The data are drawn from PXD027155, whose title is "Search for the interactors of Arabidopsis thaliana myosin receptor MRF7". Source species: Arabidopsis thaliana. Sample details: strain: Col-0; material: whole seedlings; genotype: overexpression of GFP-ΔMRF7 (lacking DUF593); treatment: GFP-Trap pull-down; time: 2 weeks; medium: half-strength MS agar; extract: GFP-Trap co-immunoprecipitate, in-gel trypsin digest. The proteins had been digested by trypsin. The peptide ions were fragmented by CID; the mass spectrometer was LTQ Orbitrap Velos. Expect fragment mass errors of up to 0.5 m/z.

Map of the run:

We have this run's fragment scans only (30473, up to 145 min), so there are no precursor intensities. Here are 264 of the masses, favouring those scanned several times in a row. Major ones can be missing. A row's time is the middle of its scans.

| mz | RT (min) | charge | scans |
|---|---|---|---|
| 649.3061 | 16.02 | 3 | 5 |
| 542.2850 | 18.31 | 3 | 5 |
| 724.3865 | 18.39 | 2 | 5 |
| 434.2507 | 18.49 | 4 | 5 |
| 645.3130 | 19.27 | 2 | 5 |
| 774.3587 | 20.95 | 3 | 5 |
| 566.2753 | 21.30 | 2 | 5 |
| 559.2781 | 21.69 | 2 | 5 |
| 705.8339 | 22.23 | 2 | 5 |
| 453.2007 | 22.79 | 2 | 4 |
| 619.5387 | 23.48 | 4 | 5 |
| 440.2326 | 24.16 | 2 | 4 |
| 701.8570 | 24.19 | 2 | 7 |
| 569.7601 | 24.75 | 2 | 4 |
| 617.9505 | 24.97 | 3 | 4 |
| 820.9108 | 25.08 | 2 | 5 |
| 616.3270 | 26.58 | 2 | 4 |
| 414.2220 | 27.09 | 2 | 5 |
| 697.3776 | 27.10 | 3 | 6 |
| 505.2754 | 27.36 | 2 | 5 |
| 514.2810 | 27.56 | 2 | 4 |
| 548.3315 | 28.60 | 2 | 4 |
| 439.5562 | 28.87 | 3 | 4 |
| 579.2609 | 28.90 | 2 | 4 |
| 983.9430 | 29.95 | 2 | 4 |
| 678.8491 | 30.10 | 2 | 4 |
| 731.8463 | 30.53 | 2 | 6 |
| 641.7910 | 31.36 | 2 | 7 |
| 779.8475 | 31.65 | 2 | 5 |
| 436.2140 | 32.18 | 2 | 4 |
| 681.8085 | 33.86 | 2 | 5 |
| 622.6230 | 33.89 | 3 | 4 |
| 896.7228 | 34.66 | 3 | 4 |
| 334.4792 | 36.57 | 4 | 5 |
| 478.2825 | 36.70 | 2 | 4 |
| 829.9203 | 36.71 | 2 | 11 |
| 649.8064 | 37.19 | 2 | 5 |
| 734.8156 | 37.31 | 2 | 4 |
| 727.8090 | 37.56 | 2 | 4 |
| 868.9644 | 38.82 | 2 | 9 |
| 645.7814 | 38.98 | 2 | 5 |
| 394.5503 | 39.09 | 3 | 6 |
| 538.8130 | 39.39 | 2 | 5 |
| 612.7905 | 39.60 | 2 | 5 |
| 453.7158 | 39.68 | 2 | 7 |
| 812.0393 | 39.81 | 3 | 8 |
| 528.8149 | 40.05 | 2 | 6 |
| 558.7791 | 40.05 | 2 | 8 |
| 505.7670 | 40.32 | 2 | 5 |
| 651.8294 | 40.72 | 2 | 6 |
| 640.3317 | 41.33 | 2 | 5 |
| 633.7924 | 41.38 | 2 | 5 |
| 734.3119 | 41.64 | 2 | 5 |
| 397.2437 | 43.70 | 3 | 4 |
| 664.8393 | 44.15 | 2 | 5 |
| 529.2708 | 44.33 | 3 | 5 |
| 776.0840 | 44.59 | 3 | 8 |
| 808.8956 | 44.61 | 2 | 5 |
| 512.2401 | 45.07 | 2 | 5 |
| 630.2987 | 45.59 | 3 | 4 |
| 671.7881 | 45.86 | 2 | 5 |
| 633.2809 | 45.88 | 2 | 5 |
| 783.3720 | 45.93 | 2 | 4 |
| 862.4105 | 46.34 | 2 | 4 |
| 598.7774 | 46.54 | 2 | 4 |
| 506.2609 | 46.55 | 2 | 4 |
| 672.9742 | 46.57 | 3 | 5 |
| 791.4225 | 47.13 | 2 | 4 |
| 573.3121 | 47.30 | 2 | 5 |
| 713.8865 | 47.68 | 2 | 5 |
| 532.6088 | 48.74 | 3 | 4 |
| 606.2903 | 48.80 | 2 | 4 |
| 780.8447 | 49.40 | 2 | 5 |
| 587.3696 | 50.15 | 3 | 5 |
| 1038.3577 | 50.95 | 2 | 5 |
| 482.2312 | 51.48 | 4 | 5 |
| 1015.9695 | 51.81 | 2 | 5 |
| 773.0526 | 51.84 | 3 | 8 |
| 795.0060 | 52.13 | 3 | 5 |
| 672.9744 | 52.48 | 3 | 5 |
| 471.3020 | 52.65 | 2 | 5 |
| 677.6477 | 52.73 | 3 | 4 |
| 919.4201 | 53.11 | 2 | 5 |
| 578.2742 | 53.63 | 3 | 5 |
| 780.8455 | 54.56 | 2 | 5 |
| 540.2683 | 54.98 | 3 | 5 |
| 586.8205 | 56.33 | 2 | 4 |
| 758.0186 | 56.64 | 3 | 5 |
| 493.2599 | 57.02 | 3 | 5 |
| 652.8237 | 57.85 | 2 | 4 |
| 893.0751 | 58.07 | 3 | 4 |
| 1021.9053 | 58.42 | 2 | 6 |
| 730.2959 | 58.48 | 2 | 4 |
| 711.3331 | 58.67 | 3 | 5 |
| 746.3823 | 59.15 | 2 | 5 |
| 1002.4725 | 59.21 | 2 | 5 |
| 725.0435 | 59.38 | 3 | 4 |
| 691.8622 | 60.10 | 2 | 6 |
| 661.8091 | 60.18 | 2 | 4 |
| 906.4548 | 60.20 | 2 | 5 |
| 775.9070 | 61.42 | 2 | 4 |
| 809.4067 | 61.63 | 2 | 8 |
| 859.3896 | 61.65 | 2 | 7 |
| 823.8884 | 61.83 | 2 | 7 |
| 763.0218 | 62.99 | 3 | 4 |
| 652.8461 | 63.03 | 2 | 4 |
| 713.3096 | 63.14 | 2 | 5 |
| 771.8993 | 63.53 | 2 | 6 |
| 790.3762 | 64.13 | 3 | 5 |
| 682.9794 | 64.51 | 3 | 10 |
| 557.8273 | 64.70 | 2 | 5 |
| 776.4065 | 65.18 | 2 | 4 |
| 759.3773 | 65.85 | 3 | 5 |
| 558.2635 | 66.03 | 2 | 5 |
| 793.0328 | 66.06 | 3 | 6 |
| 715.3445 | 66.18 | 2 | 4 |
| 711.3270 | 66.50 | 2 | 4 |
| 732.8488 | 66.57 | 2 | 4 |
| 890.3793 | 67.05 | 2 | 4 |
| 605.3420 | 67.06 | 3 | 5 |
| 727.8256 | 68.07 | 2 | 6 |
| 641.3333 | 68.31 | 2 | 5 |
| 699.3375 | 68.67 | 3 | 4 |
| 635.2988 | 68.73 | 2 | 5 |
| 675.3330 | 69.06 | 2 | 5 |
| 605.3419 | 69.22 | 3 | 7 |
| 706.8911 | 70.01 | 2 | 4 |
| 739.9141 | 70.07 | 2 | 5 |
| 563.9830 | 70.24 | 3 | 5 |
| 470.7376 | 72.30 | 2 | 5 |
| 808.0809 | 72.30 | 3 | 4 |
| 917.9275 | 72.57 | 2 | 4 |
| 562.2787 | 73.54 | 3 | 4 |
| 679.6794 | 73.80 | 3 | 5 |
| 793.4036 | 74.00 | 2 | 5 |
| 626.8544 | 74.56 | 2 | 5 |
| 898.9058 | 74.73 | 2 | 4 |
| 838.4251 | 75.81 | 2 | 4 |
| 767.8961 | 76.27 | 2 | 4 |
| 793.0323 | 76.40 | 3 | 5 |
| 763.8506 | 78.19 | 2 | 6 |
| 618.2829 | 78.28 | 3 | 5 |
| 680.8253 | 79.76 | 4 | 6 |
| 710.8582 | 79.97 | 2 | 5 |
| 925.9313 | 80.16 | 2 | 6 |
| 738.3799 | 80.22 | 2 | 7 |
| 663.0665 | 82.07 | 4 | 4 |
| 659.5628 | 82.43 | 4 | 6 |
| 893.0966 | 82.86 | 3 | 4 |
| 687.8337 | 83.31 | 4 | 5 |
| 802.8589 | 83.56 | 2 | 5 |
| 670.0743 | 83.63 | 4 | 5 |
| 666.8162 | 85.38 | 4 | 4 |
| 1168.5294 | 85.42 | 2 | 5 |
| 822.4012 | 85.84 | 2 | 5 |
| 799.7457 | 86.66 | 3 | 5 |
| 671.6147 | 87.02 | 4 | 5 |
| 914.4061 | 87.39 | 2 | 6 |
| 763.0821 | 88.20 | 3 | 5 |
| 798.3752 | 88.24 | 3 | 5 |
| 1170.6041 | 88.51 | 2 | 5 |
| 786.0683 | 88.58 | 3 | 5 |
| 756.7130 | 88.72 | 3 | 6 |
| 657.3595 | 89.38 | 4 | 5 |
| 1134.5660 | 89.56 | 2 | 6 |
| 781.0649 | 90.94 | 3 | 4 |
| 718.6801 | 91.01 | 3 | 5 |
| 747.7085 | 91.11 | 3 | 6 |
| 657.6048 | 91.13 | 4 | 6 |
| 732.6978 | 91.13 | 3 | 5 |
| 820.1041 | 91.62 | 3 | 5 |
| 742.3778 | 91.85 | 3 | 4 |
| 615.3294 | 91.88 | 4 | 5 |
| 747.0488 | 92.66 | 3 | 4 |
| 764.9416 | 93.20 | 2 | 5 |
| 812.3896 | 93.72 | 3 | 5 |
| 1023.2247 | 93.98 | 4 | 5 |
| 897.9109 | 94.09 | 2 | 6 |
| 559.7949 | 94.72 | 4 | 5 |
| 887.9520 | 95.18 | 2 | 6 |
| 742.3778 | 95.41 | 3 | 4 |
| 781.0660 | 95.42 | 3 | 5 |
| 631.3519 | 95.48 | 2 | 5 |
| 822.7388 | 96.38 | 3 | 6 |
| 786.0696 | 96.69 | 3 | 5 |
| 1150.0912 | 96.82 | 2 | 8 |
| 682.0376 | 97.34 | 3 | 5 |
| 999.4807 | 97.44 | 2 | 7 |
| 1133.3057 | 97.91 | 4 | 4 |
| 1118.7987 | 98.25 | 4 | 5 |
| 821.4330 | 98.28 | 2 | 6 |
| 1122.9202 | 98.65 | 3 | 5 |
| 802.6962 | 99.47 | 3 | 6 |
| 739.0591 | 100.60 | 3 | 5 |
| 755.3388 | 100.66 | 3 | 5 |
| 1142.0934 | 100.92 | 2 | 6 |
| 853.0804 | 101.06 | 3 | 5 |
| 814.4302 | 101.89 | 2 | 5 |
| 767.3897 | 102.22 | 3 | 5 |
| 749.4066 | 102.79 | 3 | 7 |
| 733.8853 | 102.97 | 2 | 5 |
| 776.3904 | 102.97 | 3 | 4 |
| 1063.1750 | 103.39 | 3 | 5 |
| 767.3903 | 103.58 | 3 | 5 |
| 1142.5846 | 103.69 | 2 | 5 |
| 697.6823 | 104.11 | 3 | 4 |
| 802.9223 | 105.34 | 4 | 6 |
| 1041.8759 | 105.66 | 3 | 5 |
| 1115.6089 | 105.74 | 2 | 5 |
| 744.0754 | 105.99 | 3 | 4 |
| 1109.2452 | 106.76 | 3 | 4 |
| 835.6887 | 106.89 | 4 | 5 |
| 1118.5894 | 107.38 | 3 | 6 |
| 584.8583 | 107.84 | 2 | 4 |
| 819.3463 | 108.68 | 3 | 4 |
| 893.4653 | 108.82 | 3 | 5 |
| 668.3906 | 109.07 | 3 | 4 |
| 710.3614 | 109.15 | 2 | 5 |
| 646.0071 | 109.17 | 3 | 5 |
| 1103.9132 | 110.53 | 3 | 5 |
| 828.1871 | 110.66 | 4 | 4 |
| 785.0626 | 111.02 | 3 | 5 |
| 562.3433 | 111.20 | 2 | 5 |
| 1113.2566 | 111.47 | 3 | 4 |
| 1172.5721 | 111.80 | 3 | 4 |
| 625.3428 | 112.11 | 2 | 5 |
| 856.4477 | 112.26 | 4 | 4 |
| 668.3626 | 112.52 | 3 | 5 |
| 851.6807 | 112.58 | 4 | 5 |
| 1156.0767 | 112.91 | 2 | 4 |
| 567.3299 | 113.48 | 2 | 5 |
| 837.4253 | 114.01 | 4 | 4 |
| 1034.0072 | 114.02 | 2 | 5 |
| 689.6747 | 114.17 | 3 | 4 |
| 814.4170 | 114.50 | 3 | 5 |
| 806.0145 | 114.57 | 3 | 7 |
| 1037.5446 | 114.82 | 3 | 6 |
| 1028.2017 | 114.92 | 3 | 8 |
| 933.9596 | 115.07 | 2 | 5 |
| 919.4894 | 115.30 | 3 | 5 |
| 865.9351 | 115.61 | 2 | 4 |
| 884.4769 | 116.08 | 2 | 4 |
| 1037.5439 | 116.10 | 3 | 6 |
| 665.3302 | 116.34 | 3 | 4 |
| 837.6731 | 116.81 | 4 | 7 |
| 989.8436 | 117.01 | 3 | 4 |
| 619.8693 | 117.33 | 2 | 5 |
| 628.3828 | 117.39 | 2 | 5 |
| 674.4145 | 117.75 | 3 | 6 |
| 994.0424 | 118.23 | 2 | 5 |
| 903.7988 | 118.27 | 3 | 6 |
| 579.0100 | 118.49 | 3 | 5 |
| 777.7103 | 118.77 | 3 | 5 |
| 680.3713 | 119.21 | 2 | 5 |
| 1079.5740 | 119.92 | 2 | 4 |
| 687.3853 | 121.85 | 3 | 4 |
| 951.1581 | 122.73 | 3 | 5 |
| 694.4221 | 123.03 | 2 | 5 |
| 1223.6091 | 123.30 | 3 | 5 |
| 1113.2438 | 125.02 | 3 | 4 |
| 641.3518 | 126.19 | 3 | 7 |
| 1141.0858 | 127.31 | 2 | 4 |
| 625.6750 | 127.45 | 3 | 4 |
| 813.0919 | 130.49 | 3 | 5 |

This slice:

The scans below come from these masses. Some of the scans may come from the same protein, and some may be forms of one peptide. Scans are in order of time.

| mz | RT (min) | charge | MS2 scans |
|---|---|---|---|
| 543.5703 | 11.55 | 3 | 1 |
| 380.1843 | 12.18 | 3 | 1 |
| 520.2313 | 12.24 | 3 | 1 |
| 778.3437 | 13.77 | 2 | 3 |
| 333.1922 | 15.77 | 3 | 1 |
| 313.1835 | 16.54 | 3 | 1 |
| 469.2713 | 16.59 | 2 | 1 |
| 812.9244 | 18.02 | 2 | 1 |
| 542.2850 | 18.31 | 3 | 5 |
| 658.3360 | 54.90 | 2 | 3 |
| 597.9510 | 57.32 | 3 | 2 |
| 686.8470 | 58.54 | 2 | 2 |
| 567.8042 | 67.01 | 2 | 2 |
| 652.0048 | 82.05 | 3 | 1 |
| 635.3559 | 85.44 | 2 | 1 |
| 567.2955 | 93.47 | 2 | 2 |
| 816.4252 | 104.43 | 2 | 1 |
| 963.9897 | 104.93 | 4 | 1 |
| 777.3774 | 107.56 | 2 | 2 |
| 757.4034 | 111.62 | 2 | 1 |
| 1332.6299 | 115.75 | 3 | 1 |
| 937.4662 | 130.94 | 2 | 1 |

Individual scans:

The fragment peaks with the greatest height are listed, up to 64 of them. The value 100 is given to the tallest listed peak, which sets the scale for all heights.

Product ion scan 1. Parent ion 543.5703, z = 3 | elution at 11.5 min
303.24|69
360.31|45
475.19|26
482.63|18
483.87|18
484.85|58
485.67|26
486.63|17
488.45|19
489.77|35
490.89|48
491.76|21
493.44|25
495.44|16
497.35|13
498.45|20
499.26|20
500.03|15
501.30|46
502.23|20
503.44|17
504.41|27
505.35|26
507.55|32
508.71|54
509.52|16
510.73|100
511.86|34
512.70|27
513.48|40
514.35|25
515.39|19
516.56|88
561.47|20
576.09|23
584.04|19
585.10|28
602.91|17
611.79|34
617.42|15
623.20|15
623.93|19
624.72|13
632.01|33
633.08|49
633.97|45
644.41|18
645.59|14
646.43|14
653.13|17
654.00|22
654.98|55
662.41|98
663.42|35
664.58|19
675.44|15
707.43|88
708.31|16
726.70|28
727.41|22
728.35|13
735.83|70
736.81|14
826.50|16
Candidate sequences: {"GTM[Oxidation]TTTHSYTGD[Carbamidomethyl]QR": "65%", "GTM[Oxidation]TTTH[Carbamidomethyl]SYTGDQR": "5%", "none of these": "30%"}
The peaks do not settle the modification site.
Source protein: Glyceraldehyde-3-phosphate dehydrogenase GAPA1, chloroplastic (GAPA1, P25856) (or a close relative), if the peptide is right
Identified fragments (best match): 303.24 (y2) | 475.19 (y3) | 510.73 (y8++) | 561.47 (y9++) | 611.79 (y10++) | 633.08 (y5) | 662.41 (y11++) | 735.83 (y12++)

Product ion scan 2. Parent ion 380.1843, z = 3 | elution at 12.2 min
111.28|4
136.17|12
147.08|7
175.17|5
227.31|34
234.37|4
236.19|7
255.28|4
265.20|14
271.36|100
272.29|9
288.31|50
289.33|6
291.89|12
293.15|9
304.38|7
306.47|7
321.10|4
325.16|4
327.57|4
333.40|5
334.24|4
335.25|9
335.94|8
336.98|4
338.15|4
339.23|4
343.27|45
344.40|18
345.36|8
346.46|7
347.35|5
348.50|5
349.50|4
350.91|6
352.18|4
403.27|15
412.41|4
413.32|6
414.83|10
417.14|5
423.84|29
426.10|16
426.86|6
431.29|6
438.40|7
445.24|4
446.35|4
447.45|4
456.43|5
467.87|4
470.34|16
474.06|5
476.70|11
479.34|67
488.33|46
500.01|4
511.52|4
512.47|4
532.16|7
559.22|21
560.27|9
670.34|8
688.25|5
Candidate sequences: {"YEKGEEDIR": "99%"}
Source protein: Putative ion channel POLLUX-like 1 (At5g02940, Q8VZM7)
Identified fragments: 136.17 (Imm-Y) | 175.17 (y1) | 265.20 (a2) | 288.31 (y2) | 293.15 (b2) | 403.27 (y3) | 414.83 (y7-H2O++) | 423.84 (y7++) | 426.10 (b7++) | 479.34 (y8-H2O++) | 488.33 (y8++) | 532.16 (y4)

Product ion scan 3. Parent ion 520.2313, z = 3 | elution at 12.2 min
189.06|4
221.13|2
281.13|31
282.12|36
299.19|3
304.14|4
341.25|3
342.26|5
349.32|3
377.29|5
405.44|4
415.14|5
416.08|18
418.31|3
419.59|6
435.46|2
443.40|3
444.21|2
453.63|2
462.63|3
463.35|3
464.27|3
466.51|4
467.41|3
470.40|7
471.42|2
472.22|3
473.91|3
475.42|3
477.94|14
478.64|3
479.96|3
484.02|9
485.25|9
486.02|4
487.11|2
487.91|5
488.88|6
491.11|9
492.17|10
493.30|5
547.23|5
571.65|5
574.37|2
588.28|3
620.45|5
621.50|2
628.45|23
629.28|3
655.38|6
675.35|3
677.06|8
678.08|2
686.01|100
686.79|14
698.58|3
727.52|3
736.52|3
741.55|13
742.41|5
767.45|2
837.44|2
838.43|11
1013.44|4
Candidate sequences: {"STDNKPC[Carbamidomethyl]TYDTTR": "99%"}
Source protein: Pyrophosphate-energized vacuolar membrane proton pump 1 (AVP1, P31414)
Identified fragments: 189.06 (b2) | 304.14 (b3) | 377.29 (y3) | 418.31 (b4) | 492.17 (y4) | 628.45 (y10++) | 655.38 (y5) | 686.01 (y11++) | 736.52 (y12++) | 1013.44 (y8)

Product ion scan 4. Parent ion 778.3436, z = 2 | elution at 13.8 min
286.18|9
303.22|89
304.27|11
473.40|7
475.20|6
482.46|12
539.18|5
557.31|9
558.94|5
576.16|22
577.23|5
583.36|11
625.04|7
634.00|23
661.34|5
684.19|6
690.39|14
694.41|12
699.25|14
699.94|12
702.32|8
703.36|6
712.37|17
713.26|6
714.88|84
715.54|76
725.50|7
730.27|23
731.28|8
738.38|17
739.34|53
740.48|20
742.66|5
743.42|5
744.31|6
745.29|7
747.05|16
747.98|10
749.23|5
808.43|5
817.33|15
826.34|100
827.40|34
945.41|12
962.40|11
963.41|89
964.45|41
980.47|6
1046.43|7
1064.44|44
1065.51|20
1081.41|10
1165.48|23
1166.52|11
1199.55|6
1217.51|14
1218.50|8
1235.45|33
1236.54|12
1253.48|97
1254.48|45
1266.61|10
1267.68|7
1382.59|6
Candidate sequences: {"GTMTTTHSYTGDQR": "99%"}
Source protein: Glyceraldehyde-3-phosphate dehydrogenase GAPA1, chloroplastic (GAPA1, P25856) (or a close relative)
Identified fragments: 286.18 (y2-NH3) | 303.22 (y2) | 475.20 (y4) | 482.46 (y8++) | 576.16 (y5) | 577.23 (y5 isotope) | 583.36 (y10++) | 634.00 (y11++) | 690.39 (y12-H2O++) | 699.25 (y12++) | 702.32 (a7) | 712.37 (b7-H2O) | 713.26 (b7-H2O isotope) | 730.27 (b7) | 731.28 (b7 isotope) | 739.34 (y6) | 740.48 (y6 isotope) | 808.43 (y7-H2O) | 817.33 (b8) | 826.34 (y7) | 827.40 (y7 isotope) | 945.41 (y8-H2O) | 962.40 (b9-H2O) | 963.41 (y8) | 964.45 (y8 isotope) | 980.47 (b9) | 1046.43 (y9-H2O) | 1064.44 (y9) | 1065.51 (y9 isotope) | 1081.41 (b10) | 1165.48 (y10) | 1166.52 (y10 isotope) | 1235.45 (b12-H2O) | 1236.54 (b12-H2O isotope) | 1253.48 (b12) | 1254.48 (b12 isotope) | 1266.61 (y11) | 1267.68 (y11 isotope)

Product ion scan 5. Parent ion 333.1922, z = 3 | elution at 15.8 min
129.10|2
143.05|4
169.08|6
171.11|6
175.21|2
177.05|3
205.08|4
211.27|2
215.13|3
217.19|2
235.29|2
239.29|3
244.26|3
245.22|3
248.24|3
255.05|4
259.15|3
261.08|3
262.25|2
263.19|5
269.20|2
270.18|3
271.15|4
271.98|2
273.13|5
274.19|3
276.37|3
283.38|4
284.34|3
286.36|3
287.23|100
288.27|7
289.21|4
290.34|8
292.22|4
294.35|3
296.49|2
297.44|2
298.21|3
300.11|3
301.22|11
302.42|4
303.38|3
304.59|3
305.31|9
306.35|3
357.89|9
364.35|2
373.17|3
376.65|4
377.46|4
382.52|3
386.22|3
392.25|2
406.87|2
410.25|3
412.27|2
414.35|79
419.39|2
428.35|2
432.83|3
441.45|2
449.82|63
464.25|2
Candidate sequences: {"VAIIHAM[Oxidation]AR": "99%"}
Source protein: Zeaxanthin epoxidase, chloroplastic (ZEP, Q9FGC7)
Identified fragments: 171.11 (b2) | 301.22 (y5++) | 357.89 (y6++) | 414.35 (y7++) | 449.82 (y8++) | 464.25 (y4)

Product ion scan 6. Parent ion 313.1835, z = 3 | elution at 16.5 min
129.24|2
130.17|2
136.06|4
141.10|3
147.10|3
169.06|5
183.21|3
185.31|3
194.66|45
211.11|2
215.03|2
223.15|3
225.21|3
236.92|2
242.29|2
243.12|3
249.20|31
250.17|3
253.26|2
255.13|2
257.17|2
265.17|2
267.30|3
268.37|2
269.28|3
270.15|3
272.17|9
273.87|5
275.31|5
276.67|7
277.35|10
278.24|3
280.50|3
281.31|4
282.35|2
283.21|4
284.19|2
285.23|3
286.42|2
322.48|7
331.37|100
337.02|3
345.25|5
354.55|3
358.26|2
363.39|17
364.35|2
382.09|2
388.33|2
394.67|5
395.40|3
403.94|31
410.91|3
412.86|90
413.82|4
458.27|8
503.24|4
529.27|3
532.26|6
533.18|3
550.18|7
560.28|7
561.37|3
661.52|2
Candidate sequences: {"LYTGDLKK": "99%"}
Source protein: Allene oxide cyclase 2, chloroplastic (AOC2, Q9LS02) (or a close relative)
Identified fragments: 136.06 (Imm-Y) | 147.10 (y1) | 194.66 (y3++) | 249.20 (a2) | 277.35 (b2) | 331.37 (y6++) | 388.33 (y3) | 412.86 (y7++) | 503.24 (y4) | 550.18 (b5) | 560.28 (y5) | 561.37 (y5 isotope)

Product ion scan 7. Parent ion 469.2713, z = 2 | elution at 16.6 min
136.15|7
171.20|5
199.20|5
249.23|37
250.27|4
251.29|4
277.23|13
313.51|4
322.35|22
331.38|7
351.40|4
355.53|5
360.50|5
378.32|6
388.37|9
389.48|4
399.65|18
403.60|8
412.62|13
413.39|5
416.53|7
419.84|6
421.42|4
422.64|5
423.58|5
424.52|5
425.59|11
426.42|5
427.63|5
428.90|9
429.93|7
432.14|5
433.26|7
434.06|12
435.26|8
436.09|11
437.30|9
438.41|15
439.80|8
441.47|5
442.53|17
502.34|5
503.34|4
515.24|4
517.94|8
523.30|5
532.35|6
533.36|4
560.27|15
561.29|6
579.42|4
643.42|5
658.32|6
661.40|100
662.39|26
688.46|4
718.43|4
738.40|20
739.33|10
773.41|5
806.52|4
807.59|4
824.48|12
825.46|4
The same neutral mass as scan 6, at another charge and at about the same time. Recurring here: that scan's b2, y3 and y5.
Candidate sequences: {"LYTGDLKK": "99%"}
Source protein: Allene oxide cyclase 2, chloroplastic (AOC2, Q9LS02) (or a close relative)
Identified fragments: 136.15 (Imm-Y) | 249.23 (a2) | 277.23 (b2) | 322.35 (y6-H2O++) | 378.32 (b3) | 388.37 (y3) | 435.26 (b4) | 532.35 (b5-H2O) | 560.27 (y5) | 561.29 (y5 isotope) | 643.42 (y6-H2O) | 661.40 (y6) | 662.39 (y6 isotope) | 773.41 (b7-H2O) | 806.52 (y7-H2O) | 824.48 (y7) | 825.46 (y7 isotope)

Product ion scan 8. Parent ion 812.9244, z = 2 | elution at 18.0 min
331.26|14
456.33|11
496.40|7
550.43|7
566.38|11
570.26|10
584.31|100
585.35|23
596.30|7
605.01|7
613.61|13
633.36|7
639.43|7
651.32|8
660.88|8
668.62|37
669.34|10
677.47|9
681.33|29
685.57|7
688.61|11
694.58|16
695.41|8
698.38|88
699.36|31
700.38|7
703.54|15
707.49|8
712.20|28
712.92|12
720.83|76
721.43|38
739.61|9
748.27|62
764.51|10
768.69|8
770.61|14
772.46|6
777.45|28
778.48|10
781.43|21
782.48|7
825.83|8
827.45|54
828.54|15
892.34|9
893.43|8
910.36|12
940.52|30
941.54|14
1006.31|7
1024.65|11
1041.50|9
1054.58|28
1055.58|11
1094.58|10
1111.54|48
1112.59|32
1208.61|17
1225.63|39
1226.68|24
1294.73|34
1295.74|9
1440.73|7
Candidate sequences: {"ALSQNGNIENPRPSK": "99%"}
Source protein: Allene oxide cyclase 2, chloroplastic (AOC2, Q9LS02)
Identified fragments: 331.26 (y3) | 496.40 (b5-H2O) | 566.38 (y5-H2O) | 584.31 (y5) | 585.35 (y5 isotope) | 613.61 (y11++) | 677.47 (y12++) | 681.33 (y6-NH3) | 698.38 (y6) | 699.36 (y6 isotope) | 720.83 (y13++) | 777.45 (y14++) | 781.43 (b8-NH3) | 782.48 (b8-NH3 isotope) | 827.45 (y7) | 828.54 (y7 isotope) | 910.36 (b9-NH3) | 940.52 (y8) | 941.54 (y8 isotope) | 1041.50 (b10) | 1054.58 (y9) | 1055.58 (y9 isotope) | 1094.58 (y10-NH3) | 1111.54 (y10) | 1112.59 (y10 isotope) | 1208.61 (y11-NH3) | 1225.63 (y11) | 1226.68 (y11 isotope) | 1294.73 (b12) | 1295.74 (b12 isotope) | 1440.73 (y13)

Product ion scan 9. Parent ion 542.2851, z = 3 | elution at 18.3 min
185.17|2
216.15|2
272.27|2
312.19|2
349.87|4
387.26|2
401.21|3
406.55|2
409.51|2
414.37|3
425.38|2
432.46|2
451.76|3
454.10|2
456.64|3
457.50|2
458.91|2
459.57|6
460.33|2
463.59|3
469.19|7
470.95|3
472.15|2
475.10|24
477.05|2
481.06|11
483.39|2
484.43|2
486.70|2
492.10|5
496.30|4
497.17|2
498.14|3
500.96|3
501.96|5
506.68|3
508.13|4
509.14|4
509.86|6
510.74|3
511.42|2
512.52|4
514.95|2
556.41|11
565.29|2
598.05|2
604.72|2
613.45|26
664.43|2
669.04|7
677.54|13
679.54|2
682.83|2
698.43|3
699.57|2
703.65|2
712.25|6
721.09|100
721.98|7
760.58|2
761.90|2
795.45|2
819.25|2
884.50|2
Same neutral mass as scan 8, in a different charge state and at about the same time. The peaks in common include that scan's y6, y11++, y12++ and y13++.
Candidate sequences: {"ALSQNGNIENPRPSK": "99%"}
Source protein: Allene oxide cyclase 2, chloroplastic (AOC2, Q9LS02)
Identified fragments: 185.17 (b2) | 414.37 (y7++) | 470.95 (y8++) | 475.10 (y13-H2O+++) | 481.06 (y13+++) | 496.30 (b5-H2O) | 556.41 (y10++) | 613.45 (y11++) | 677.54 (y12++) | 698.43 (y6) | 721.09 (y13++)

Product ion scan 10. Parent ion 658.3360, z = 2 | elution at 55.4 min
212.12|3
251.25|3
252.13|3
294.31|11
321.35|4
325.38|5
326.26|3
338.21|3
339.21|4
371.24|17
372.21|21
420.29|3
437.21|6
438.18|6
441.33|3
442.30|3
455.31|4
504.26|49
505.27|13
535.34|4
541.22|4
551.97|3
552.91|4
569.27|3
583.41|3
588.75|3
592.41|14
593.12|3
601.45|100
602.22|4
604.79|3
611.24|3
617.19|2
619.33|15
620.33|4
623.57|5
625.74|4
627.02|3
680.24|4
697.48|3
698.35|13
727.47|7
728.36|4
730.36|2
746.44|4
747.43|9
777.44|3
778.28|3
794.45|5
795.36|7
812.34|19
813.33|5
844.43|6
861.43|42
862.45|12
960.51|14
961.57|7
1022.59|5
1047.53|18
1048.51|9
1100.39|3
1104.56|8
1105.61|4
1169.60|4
Candidate sequences: {"NPGSVNQDPIFK": "99%"}
Source protein: Chlorophyll a-b binding protein 4, chloroplastic (LHCA4, P27521)
Identified fragments: 212.12 (b2) | 251.25 (b3-H2O) | 252.13 (b3-NH3) | 294.31 (y2) | 338.21 (b4-H2O) | 339.21 (b4-NH3) | 437.21 (b5-H2O) | 438.18 (b5-NH3) | 455.31 (b5) | 504.26 (y4) | 505.27 (y4 isotope) | 541.22 (a6) | 552.91 (y10++) | 569.27 (b6) | 592.41 (y11-H2O++) | 601.45 (y11++) | 619.33 (y5) | 620.33 (y5 isotope) | 680.24 (b7-NH3) | 730.36 (y6-NH3) | 747.43 (y6) | 795.36 (b8-NH3) | 812.34 (b8) | 813.33 (b8 isotope) | 844.43 (y7-NH3) | 861.43 (y7) | 862.45 (y7 isotope) | 960.51 (y8) | 961.57 (y8 isotope) | 1022.59 (b10) | 1047.53 (y9) | 1048.51 (y9 isotope) | 1104.56 (y10) | 1105.61 (y10 isotope) | 1169.60 (b11)

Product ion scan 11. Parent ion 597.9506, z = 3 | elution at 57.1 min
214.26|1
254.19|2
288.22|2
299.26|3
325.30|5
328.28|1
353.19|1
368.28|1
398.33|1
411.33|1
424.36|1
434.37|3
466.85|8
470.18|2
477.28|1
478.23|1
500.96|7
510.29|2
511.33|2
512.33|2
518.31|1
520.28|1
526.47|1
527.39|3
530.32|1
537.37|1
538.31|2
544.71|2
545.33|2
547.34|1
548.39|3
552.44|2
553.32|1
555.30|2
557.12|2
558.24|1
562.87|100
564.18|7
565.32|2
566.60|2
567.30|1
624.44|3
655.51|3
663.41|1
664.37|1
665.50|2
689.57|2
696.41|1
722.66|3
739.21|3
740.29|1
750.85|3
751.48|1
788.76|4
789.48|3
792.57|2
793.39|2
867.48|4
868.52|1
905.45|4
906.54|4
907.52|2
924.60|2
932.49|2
Candidate sequences: {"FSGGYGLGQDLSFGVC[Carbamidomethyl]K": "90%"}
Source protein: Ethylene receptor 2 (ETR2, Q0WPQ2)
Identified fragments: 434.37 (b9++) | 527.39 (y9++) | 548.39 (b11++) | 722.66 (y13++) | 739.21 (b8) | 740.29 (b8 isotope) | 750.85 (y14++) | 793.39 (y7-NH3) | 867.48 (b9) | 868.52 (b9 isotope)

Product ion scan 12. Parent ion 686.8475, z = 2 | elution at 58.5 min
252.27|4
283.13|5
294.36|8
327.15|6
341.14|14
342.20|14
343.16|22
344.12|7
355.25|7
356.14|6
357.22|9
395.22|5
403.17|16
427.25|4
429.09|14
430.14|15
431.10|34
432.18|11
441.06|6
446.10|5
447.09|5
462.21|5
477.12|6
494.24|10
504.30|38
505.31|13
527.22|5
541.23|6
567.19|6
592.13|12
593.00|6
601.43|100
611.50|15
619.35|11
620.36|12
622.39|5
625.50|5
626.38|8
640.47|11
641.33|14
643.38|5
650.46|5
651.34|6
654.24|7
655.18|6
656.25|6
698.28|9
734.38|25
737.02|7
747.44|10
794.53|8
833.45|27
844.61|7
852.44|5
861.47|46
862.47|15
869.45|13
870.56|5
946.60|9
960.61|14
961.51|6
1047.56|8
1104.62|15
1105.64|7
Relative to scan 10, the neutral mass is about 57.02 Da heavier. Recurring here: scan 10's y4, y5, y6, y7, y8, y9, y10 and y11++. Moved by the same mass: scan 10's b6 to 626.38, b8 to 869.45.
Candidate sequences: {"[Carbamidomethyl]-NPGSVNQDPIFK": "70%", "none of these": "30%"}
Source protein: Chlorophyll a-b binding protein 4, chloroplastic (LHCA4, P27521), if the peptide is right
Identified fragments: 252.27 (b2-NH3) | 294.36 (y2) | 395.22 (b4-H2O) | 431.10 (y7++) | 494.24 (b5-H2O) | 504.30 (y4) | 505.31 (y4 isotope) | 601.43 (y11++) | 619.35 (y5) | 626.38 (b6) | 747.44 (y6) | 852.44 (b8-NH3) | 861.47 (y7) | 862.47 (y7 isotope) | 869.45 (b8) | 870.56 (b8 isotope) | 960.61 (y8) | 961.51 (y8 isotope) | 1047.56 (y9) | 1104.62 (y10) | 1105.64 (y10 isotope)

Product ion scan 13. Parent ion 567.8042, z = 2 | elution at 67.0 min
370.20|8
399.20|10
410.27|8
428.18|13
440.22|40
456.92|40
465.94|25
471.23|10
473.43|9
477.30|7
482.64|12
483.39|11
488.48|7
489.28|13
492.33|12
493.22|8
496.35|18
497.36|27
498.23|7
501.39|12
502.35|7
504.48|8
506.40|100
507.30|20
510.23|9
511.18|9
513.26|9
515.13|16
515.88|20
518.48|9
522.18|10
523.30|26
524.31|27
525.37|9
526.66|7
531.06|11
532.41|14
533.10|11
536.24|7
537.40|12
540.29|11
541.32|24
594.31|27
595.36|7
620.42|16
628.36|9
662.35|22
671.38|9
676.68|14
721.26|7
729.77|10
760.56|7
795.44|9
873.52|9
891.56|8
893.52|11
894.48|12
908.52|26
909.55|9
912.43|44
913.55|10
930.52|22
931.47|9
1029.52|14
Candidate sequences: {"LISNLSTNSVS": "99%"}
Source protein: APE1 (AXX17_At5g36010, A0A384KYJ2)
Identified fragments: 410.27 (b4-H2O) | 428.18 (b4) | 489.28 (y5-H2O) | 507.30 (y5) | 524.31 (b5-NH3) | 525.37 (b5-NH3 isotope) | 541.32 (b5) | 594.31 (y6) | 595.36 (y6 isotope) | 628.36 (b6) | 891.56 (y9-NH3) | 908.52 (y9) | 909.55 (y9 isotope) | 912.43 (b9-H2O) | 913.55 (b9-H2O isotope) | 930.52 (b9) | 931.47 (b9 isotope) | 1029.52 (b10)

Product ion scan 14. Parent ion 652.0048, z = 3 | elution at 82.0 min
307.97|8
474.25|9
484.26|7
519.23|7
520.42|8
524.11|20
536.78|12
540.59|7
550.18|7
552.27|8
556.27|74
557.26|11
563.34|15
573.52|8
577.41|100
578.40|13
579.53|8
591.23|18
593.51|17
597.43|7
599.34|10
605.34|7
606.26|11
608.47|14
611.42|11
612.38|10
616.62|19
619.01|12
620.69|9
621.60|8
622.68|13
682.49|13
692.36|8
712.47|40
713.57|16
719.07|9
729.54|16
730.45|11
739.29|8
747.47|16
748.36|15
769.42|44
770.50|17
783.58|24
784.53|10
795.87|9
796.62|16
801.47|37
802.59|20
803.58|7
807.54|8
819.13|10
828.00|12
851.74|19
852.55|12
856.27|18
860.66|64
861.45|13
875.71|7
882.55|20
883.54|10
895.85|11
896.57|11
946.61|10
Candidate sequences: {"YAELKPVPC[Propionamide]LSYSDAVK": "75%", "none of these": "25%"}
Source protein: APE1 (AXX17_At5g36010, A0A384KYJ2), if the peptide is right
Identified fragments: 519.23 (y5) | 536.78 (b9++) | 577.41 (y10++) | 593.51 (b10++) | 605.34 (b5) | 682.49 (y6) | 769.42 (y7) | 770.50 (y7 isotope) | 795.87 (y14++) | 801.47 (b7) | 802.59 (b7 isotope) | 860.66 (y15++) | 882.55 (y8) | 883.54 (y8 isotope)

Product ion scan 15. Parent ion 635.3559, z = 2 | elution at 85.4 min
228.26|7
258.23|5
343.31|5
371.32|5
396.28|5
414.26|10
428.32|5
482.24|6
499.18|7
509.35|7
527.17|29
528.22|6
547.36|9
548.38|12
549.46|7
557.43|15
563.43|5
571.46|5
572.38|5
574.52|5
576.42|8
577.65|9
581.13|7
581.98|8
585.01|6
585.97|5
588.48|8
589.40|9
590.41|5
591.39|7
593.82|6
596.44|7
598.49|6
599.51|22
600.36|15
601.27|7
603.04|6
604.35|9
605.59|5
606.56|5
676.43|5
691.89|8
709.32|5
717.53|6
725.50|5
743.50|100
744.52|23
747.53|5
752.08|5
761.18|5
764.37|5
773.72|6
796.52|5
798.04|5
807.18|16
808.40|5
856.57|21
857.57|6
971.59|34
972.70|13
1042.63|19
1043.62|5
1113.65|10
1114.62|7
Candidate sequences: {"GVAADLPVELTGK": "99%"}
Source protein: Allene oxide cyclase 4, chloroplastic (AOC4, Q93ZC5)
Identified fragments: 228.26 (b3) | 396.28 (b5-H2O) | 414.26 (b5) | 509.35 (b6-H2O) | 547.36 (y5) | 548.38 (y11-H2O++) | 557.43 (y11++) | 596.44 (a7) | 725.50 (y7-H2O) | 743.50 (y7) | 744.52 (y7 isotope) | 856.57 (y8) | 857.57 (y8 isotope) | 971.59 (y9) | 972.70 (y9 isotope) | 1042.63 (y10) | 1043.62 (y10 isotope) | 1113.65 (y11) | 1114.62 (y11 isotope)

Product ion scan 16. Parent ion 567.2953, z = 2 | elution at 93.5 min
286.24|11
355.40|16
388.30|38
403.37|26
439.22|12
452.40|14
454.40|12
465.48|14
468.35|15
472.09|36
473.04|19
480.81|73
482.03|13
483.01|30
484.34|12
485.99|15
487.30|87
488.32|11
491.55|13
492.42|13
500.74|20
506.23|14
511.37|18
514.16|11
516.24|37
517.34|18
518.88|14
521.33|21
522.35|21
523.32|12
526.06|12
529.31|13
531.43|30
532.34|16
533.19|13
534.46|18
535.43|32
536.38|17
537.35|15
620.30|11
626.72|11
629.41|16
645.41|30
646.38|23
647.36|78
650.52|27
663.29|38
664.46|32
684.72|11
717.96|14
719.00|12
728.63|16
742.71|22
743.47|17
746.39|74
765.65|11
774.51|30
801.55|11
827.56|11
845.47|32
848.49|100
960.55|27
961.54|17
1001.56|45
Candidate sequences: {"GDIPTYVVGVN": "99%"}
Source protein: Glyceraldehyde-3-phosphate dehydrogenase GAPA1, chloroplastic (GAPA1, P25856) (or a close relative)
Identified fragments: 286.24 (b3) | 388.30 (y4) | 484.34 (b5) | 487.30 (y5) | 488.32 (y5 isotope) | 629.41 (b6-H2O) | 647.36 (b6) | 650.52 (y6) | 746.39 (b7) | 827.56 (b8-H2O) | 845.47 (b8) | 848.49 (y8) | 961.54 (y9) | 1001.56 (b10)

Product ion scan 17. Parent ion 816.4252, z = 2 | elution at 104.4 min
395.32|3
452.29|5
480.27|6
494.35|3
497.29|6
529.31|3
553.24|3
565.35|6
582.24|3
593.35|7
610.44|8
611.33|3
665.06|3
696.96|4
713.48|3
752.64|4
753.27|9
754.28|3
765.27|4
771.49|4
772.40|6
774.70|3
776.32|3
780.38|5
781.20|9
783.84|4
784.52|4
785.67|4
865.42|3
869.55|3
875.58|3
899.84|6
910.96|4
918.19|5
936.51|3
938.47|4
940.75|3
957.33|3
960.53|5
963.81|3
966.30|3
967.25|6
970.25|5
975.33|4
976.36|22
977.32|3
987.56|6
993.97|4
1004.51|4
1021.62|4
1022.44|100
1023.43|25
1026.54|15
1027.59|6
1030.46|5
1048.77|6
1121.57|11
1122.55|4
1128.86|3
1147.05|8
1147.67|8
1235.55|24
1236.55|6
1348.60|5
Candidate sequences: {"IGIINVPE[Carbamidomethyl]WYDAGK": "40%", "none of these": "60%"}
Source protein: Chlorophyll a-b binding protein 4, chloroplastic (LHCA4, P27521), if the peptide is right
Identified fragments: 494.35 (b5-NH3) | 553.24 (y5) | 593.35 (b6-NH3) | 610.44 (b6) | 611.33 (b6 isotope) | 875.58 (b8-H2O) | 1004.51 (y8-H2O) | 1022.44 (y8) | 1023.43 (y8 isotope) | 1121.57 (y9) | 1122.55 (y9 isotope) | 1235.55 (y10) | 1236.55 (y10 isotope) | 1348.60 (y11)

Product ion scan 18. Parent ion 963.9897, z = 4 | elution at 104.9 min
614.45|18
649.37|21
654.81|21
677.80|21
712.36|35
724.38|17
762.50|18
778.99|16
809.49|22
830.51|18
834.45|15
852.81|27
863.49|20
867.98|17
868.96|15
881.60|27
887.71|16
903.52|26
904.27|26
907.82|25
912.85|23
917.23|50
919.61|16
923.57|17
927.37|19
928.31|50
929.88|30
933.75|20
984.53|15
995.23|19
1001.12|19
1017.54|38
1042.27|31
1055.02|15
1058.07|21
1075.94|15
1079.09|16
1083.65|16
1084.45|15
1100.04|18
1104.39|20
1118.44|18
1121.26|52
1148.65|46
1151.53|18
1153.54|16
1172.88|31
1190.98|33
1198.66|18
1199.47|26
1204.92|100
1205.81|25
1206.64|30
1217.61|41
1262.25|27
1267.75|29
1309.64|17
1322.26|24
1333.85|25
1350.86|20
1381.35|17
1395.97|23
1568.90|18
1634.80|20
Candidate sequences: {"MIMASSAAASISMITLRNLSRNHQSHQSTFLGFSR isolated at M+2": "40%", "none of these": "60%"}
Source protein: Allene oxide cyclase 4, chloroplastic (AOC4, Q93ZC5), if the peptide is right
Identified fragments: 809.49 (y7-H2O) | 834.45 (b9) | 1042.27 (y9) | 1148.65 (b32+++)

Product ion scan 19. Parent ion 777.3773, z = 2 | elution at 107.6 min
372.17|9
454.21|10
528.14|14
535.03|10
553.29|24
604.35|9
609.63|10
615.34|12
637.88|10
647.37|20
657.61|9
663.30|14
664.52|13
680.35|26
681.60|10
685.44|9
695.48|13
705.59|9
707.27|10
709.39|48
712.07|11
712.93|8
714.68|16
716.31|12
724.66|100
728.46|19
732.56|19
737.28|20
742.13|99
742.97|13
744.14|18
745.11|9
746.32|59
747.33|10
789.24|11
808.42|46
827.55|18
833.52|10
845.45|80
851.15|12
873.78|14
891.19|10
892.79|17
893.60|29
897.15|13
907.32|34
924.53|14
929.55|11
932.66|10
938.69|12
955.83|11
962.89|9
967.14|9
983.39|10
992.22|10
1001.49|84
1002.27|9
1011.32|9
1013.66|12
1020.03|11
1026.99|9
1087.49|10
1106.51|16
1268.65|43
Relative to scan 16, the neutral mass is about 420.16 Da heavier. The peaks in common include scan 16's b6, b7, b8 and b10. Shifted by that mass: that scan's y4 to 808.42 (y8 here), y5 to 907.32 (y9 here), y8 to 1268.65 (y12 here).
Candidate sequences: {"GDIPTYVVGVNADAY": "85%", "none of these": "15%"}
Source protein: Glyceraldehyde-3-phosphate dehydrogenase GAPA1, chloroplastic (GAPA1, P25856)
Identified fragments: 553.29 (y5) | 647.37 (b6) | 709.39 (y7) | 728.46 (b7-H2O) | 746.32 (b7) | 747.33 (b7 isotope) | 808.42 (y8) | 827.55 (b8-H2O) | 845.45 (b8) | 907.32 (y9) | 1001.49 (b10) | 1268.65 (y12)

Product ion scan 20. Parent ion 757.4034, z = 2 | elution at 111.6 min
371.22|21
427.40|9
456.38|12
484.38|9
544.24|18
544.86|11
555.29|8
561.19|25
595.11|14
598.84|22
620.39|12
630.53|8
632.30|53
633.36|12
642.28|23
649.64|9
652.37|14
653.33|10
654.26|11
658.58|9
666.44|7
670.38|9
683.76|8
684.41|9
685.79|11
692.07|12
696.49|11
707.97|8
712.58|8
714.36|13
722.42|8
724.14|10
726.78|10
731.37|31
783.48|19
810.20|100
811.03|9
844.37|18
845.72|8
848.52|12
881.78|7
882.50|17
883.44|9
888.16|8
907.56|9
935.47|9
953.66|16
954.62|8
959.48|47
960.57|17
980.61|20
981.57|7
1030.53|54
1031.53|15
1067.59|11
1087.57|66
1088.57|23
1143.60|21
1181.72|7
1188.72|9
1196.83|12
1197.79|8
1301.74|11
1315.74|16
Candidate sequences: {"VVD[Carbamidomethyl]LADIVANNWK": "90%"}
Source protein: Glyceraldehyde-3-phosphate dehydrogenase GAPA1, chloroplastic (GAPA1, P25856) (or a close relative)
Identified fragments: 371.22 (b3) | 484.38 (b4) | 544.24 (y4-NH3) | 555.29 (b5) | 561.19 (y4) | 632.30 (y5) | 633.36 (y5 isotope) | 652.37 (b6-H2O) | 658.58 (y11++) | 670.38 (b6) | 707.97 (y12++) | 714.36 (y6-NH3) | 731.37 (y6) | 783.48 (b7) | 844.37 (y7) | 882.50 (b8) | 883.44 (b8 isotope) | 935.47 (b9-H2O) | 953.66 (b9) | 954.62 (b9 isotope) | 959.48 (y8) | 960.57 (y8 isotope) | 1030.53 (y9) | 1031.53 (y9 isotope) | 1067.59 (b10) | 1143.60 (y10) | 1181.72 (b11) | 1315.74 (y11)

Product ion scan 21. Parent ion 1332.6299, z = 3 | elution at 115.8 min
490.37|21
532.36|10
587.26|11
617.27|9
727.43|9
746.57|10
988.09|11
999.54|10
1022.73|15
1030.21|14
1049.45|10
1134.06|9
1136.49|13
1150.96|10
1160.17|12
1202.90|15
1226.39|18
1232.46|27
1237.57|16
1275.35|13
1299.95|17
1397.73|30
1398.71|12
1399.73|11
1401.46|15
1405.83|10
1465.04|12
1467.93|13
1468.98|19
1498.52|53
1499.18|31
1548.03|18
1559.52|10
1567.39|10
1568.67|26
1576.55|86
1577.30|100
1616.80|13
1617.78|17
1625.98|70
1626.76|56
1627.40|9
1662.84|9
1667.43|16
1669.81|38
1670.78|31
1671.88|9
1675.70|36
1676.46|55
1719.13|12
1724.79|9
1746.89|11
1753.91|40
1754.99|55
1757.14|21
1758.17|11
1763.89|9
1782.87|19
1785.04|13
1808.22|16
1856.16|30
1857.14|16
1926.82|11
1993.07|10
Candidate sequences: {"GDIPTYVVGVNADAYSHDEPIISNASC[Carbamidomethyl]TTNC[Carbamidomethyl]LAPFVK": "90%"}
Source protein: Glyceraldehyde-3-phosphate dehydrogenase GAPA1, chloroplastic (GAPA1, P25856)
Identified fragments: 490.37 (y4) | 746.57 (b7) | 988.09 (y18-H2O++) | 999.54 (y27+++) | 1275.35 (y35+++) | 1397.73 (y12) | 1398.71 (y12 isotope) | 1405.83 (y25++) | 1498.52 (y27++) | 1548.03 (y28++) | 1567.39 (y29-H2O++) | 1576.55 (y29++) | 1616.80 (y30-H2O++) | 1625.98 (y30++) | 1669.81 (y15) | 1670.78 (y15 isotope) | 1675.70 (y31++) | 1753.91 (b33++) | 1757.14 (y32++) | 1782.87 (y16) | 1856.16 (y34++) | 1993.07 (y18)

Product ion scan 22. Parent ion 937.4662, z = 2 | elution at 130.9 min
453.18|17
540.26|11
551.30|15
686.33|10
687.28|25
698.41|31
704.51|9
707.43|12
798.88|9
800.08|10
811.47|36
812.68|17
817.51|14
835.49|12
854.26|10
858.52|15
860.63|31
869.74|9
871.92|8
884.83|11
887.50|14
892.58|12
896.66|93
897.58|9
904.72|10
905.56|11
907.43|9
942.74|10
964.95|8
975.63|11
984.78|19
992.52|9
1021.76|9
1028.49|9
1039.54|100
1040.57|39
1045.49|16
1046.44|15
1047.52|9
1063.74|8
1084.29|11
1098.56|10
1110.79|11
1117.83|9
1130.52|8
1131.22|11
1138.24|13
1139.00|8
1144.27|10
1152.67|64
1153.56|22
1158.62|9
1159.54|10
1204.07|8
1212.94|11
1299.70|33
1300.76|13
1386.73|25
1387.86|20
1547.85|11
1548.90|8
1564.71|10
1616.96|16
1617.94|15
Candidate sequences: {"QETESFIDLLM[Oxidation]QIYK": "99%"}
Source protein: Cytochrome P450 83B1 (CYP83B1, O65782)
Identified fragments: 551.30 (y4) | 698.41 (y5) | 811.47 (y6) | 835.49 (b7) | 1039.54 (y8) | 1040.57 (y8 isotope) | 1045.49 (b9-H2O) | 1152.67 (y9) | 1153.56 (y9 isotope) | 1158.62 (b10-H2O) | 1159.54 (b10-NH3) | 1299.70 (y10) | 1300.76 (y10 isotope) | 1386.73 (y11) | 1387.86 (y11 isotope) | 1564.71 (b13) | 1616.96 (y13) | 1617.94 (y13 isotope)

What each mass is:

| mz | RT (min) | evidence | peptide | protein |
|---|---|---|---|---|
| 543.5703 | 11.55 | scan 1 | GTM[Oxidation]TTTHSYTGD[Carbamidomethyl]QR (uncertain) | GAPA1 (or a close relative), if the peptide is right |
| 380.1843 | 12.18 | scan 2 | YEKGEEDIR | At5g02940 |
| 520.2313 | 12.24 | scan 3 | STDNKPC[Carbamidomethyl]TYDTTR | AVP1 |
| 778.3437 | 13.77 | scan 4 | GTMTTTHSYTGDQR | GAPA1 (or a close relative) |
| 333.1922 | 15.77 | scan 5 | VAIIHAM[Oxidation]AR | ZEP |
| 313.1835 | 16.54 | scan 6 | LYTGDLKK | AOC2 (or a close relative) |
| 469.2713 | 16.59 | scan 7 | LYTGDLKK | AOC2 (or a close relative) |
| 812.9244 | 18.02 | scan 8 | ALSQNGNIENPRPSK | AOC2 |
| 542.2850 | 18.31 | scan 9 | ALSQNGNIENPRPSK | AOC2 |
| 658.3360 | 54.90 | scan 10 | NPGSVNQDPIFK | LHCA4 |
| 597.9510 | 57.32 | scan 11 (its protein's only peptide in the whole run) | FSGGYGLGQDLSFGVC[Carbamidomethyl]K | ETR2 (rests on one peptide) |
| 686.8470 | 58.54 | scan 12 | [Carbamidomethyl]-NPGSVNQDPIFK (uncertain) | LHCA4, if the peptide is right |
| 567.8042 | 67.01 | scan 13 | LISNLSTNSVS | APE1 (A0A384KYJ2) |
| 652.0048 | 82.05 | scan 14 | YAELKPVPC[Propionamide]LSYSDAVK (uncertain) | APE1 (A0A384KYJ2), if the peptide is right |
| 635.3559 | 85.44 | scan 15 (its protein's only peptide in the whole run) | GVAADLPVELTGK | AOC4 (rests on one peptide) |
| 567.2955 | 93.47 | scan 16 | GDIPTYVVGVN | GAPA1 (or a close relative) |
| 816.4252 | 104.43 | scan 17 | IGIINVPE[Carbamidomethyl]WYDAGK (only a guess) | LHCA4, if the peptide is right |
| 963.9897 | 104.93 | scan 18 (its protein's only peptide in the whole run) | MIMASSAAASISMITLRNLSRNHQSHQSTFLGFSR isolated at M+2 (only a guess) | AOC4, if the peptide is right (rests on one peptide) |
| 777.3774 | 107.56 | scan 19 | GDIPTYVVGVNADAY | GAPA1 |
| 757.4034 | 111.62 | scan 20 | VVD[Carbamidomethyl]LADIVANNWK | GAPA1 (or a close relative) |
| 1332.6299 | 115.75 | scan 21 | GDIPTYVVGVNADAYSHDEPIISNASC[Carbamidomethyl]TTNC[Carbamidomethyl]LAPFVK | GAPA1 |
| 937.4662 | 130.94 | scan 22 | QETESFIDLLM[Oxidation]QIYK | CYP83B1 |

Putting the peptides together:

- Scans 4, 16, 19, 20 and 21: 5 peptides of Glyceraldehyde-3-phosphate dehydrogenase GAPA1, chloroplastic (GAPA1, P25856). These scans cover residues 187-223, 234-247 and 384-396 of its 396 residues. 3 of the peptides could also come from a close relative. Scan 1 may belong here too.
- Scans 6, 7, 8 and 9: 2 peptides of Allene oxide cyclase 2, chloroplastic (AOC2, Q9LS02). These scans cover residues 66-80 and 120-127 of its 253 residues. 1 of the peptides could also come from a close relative.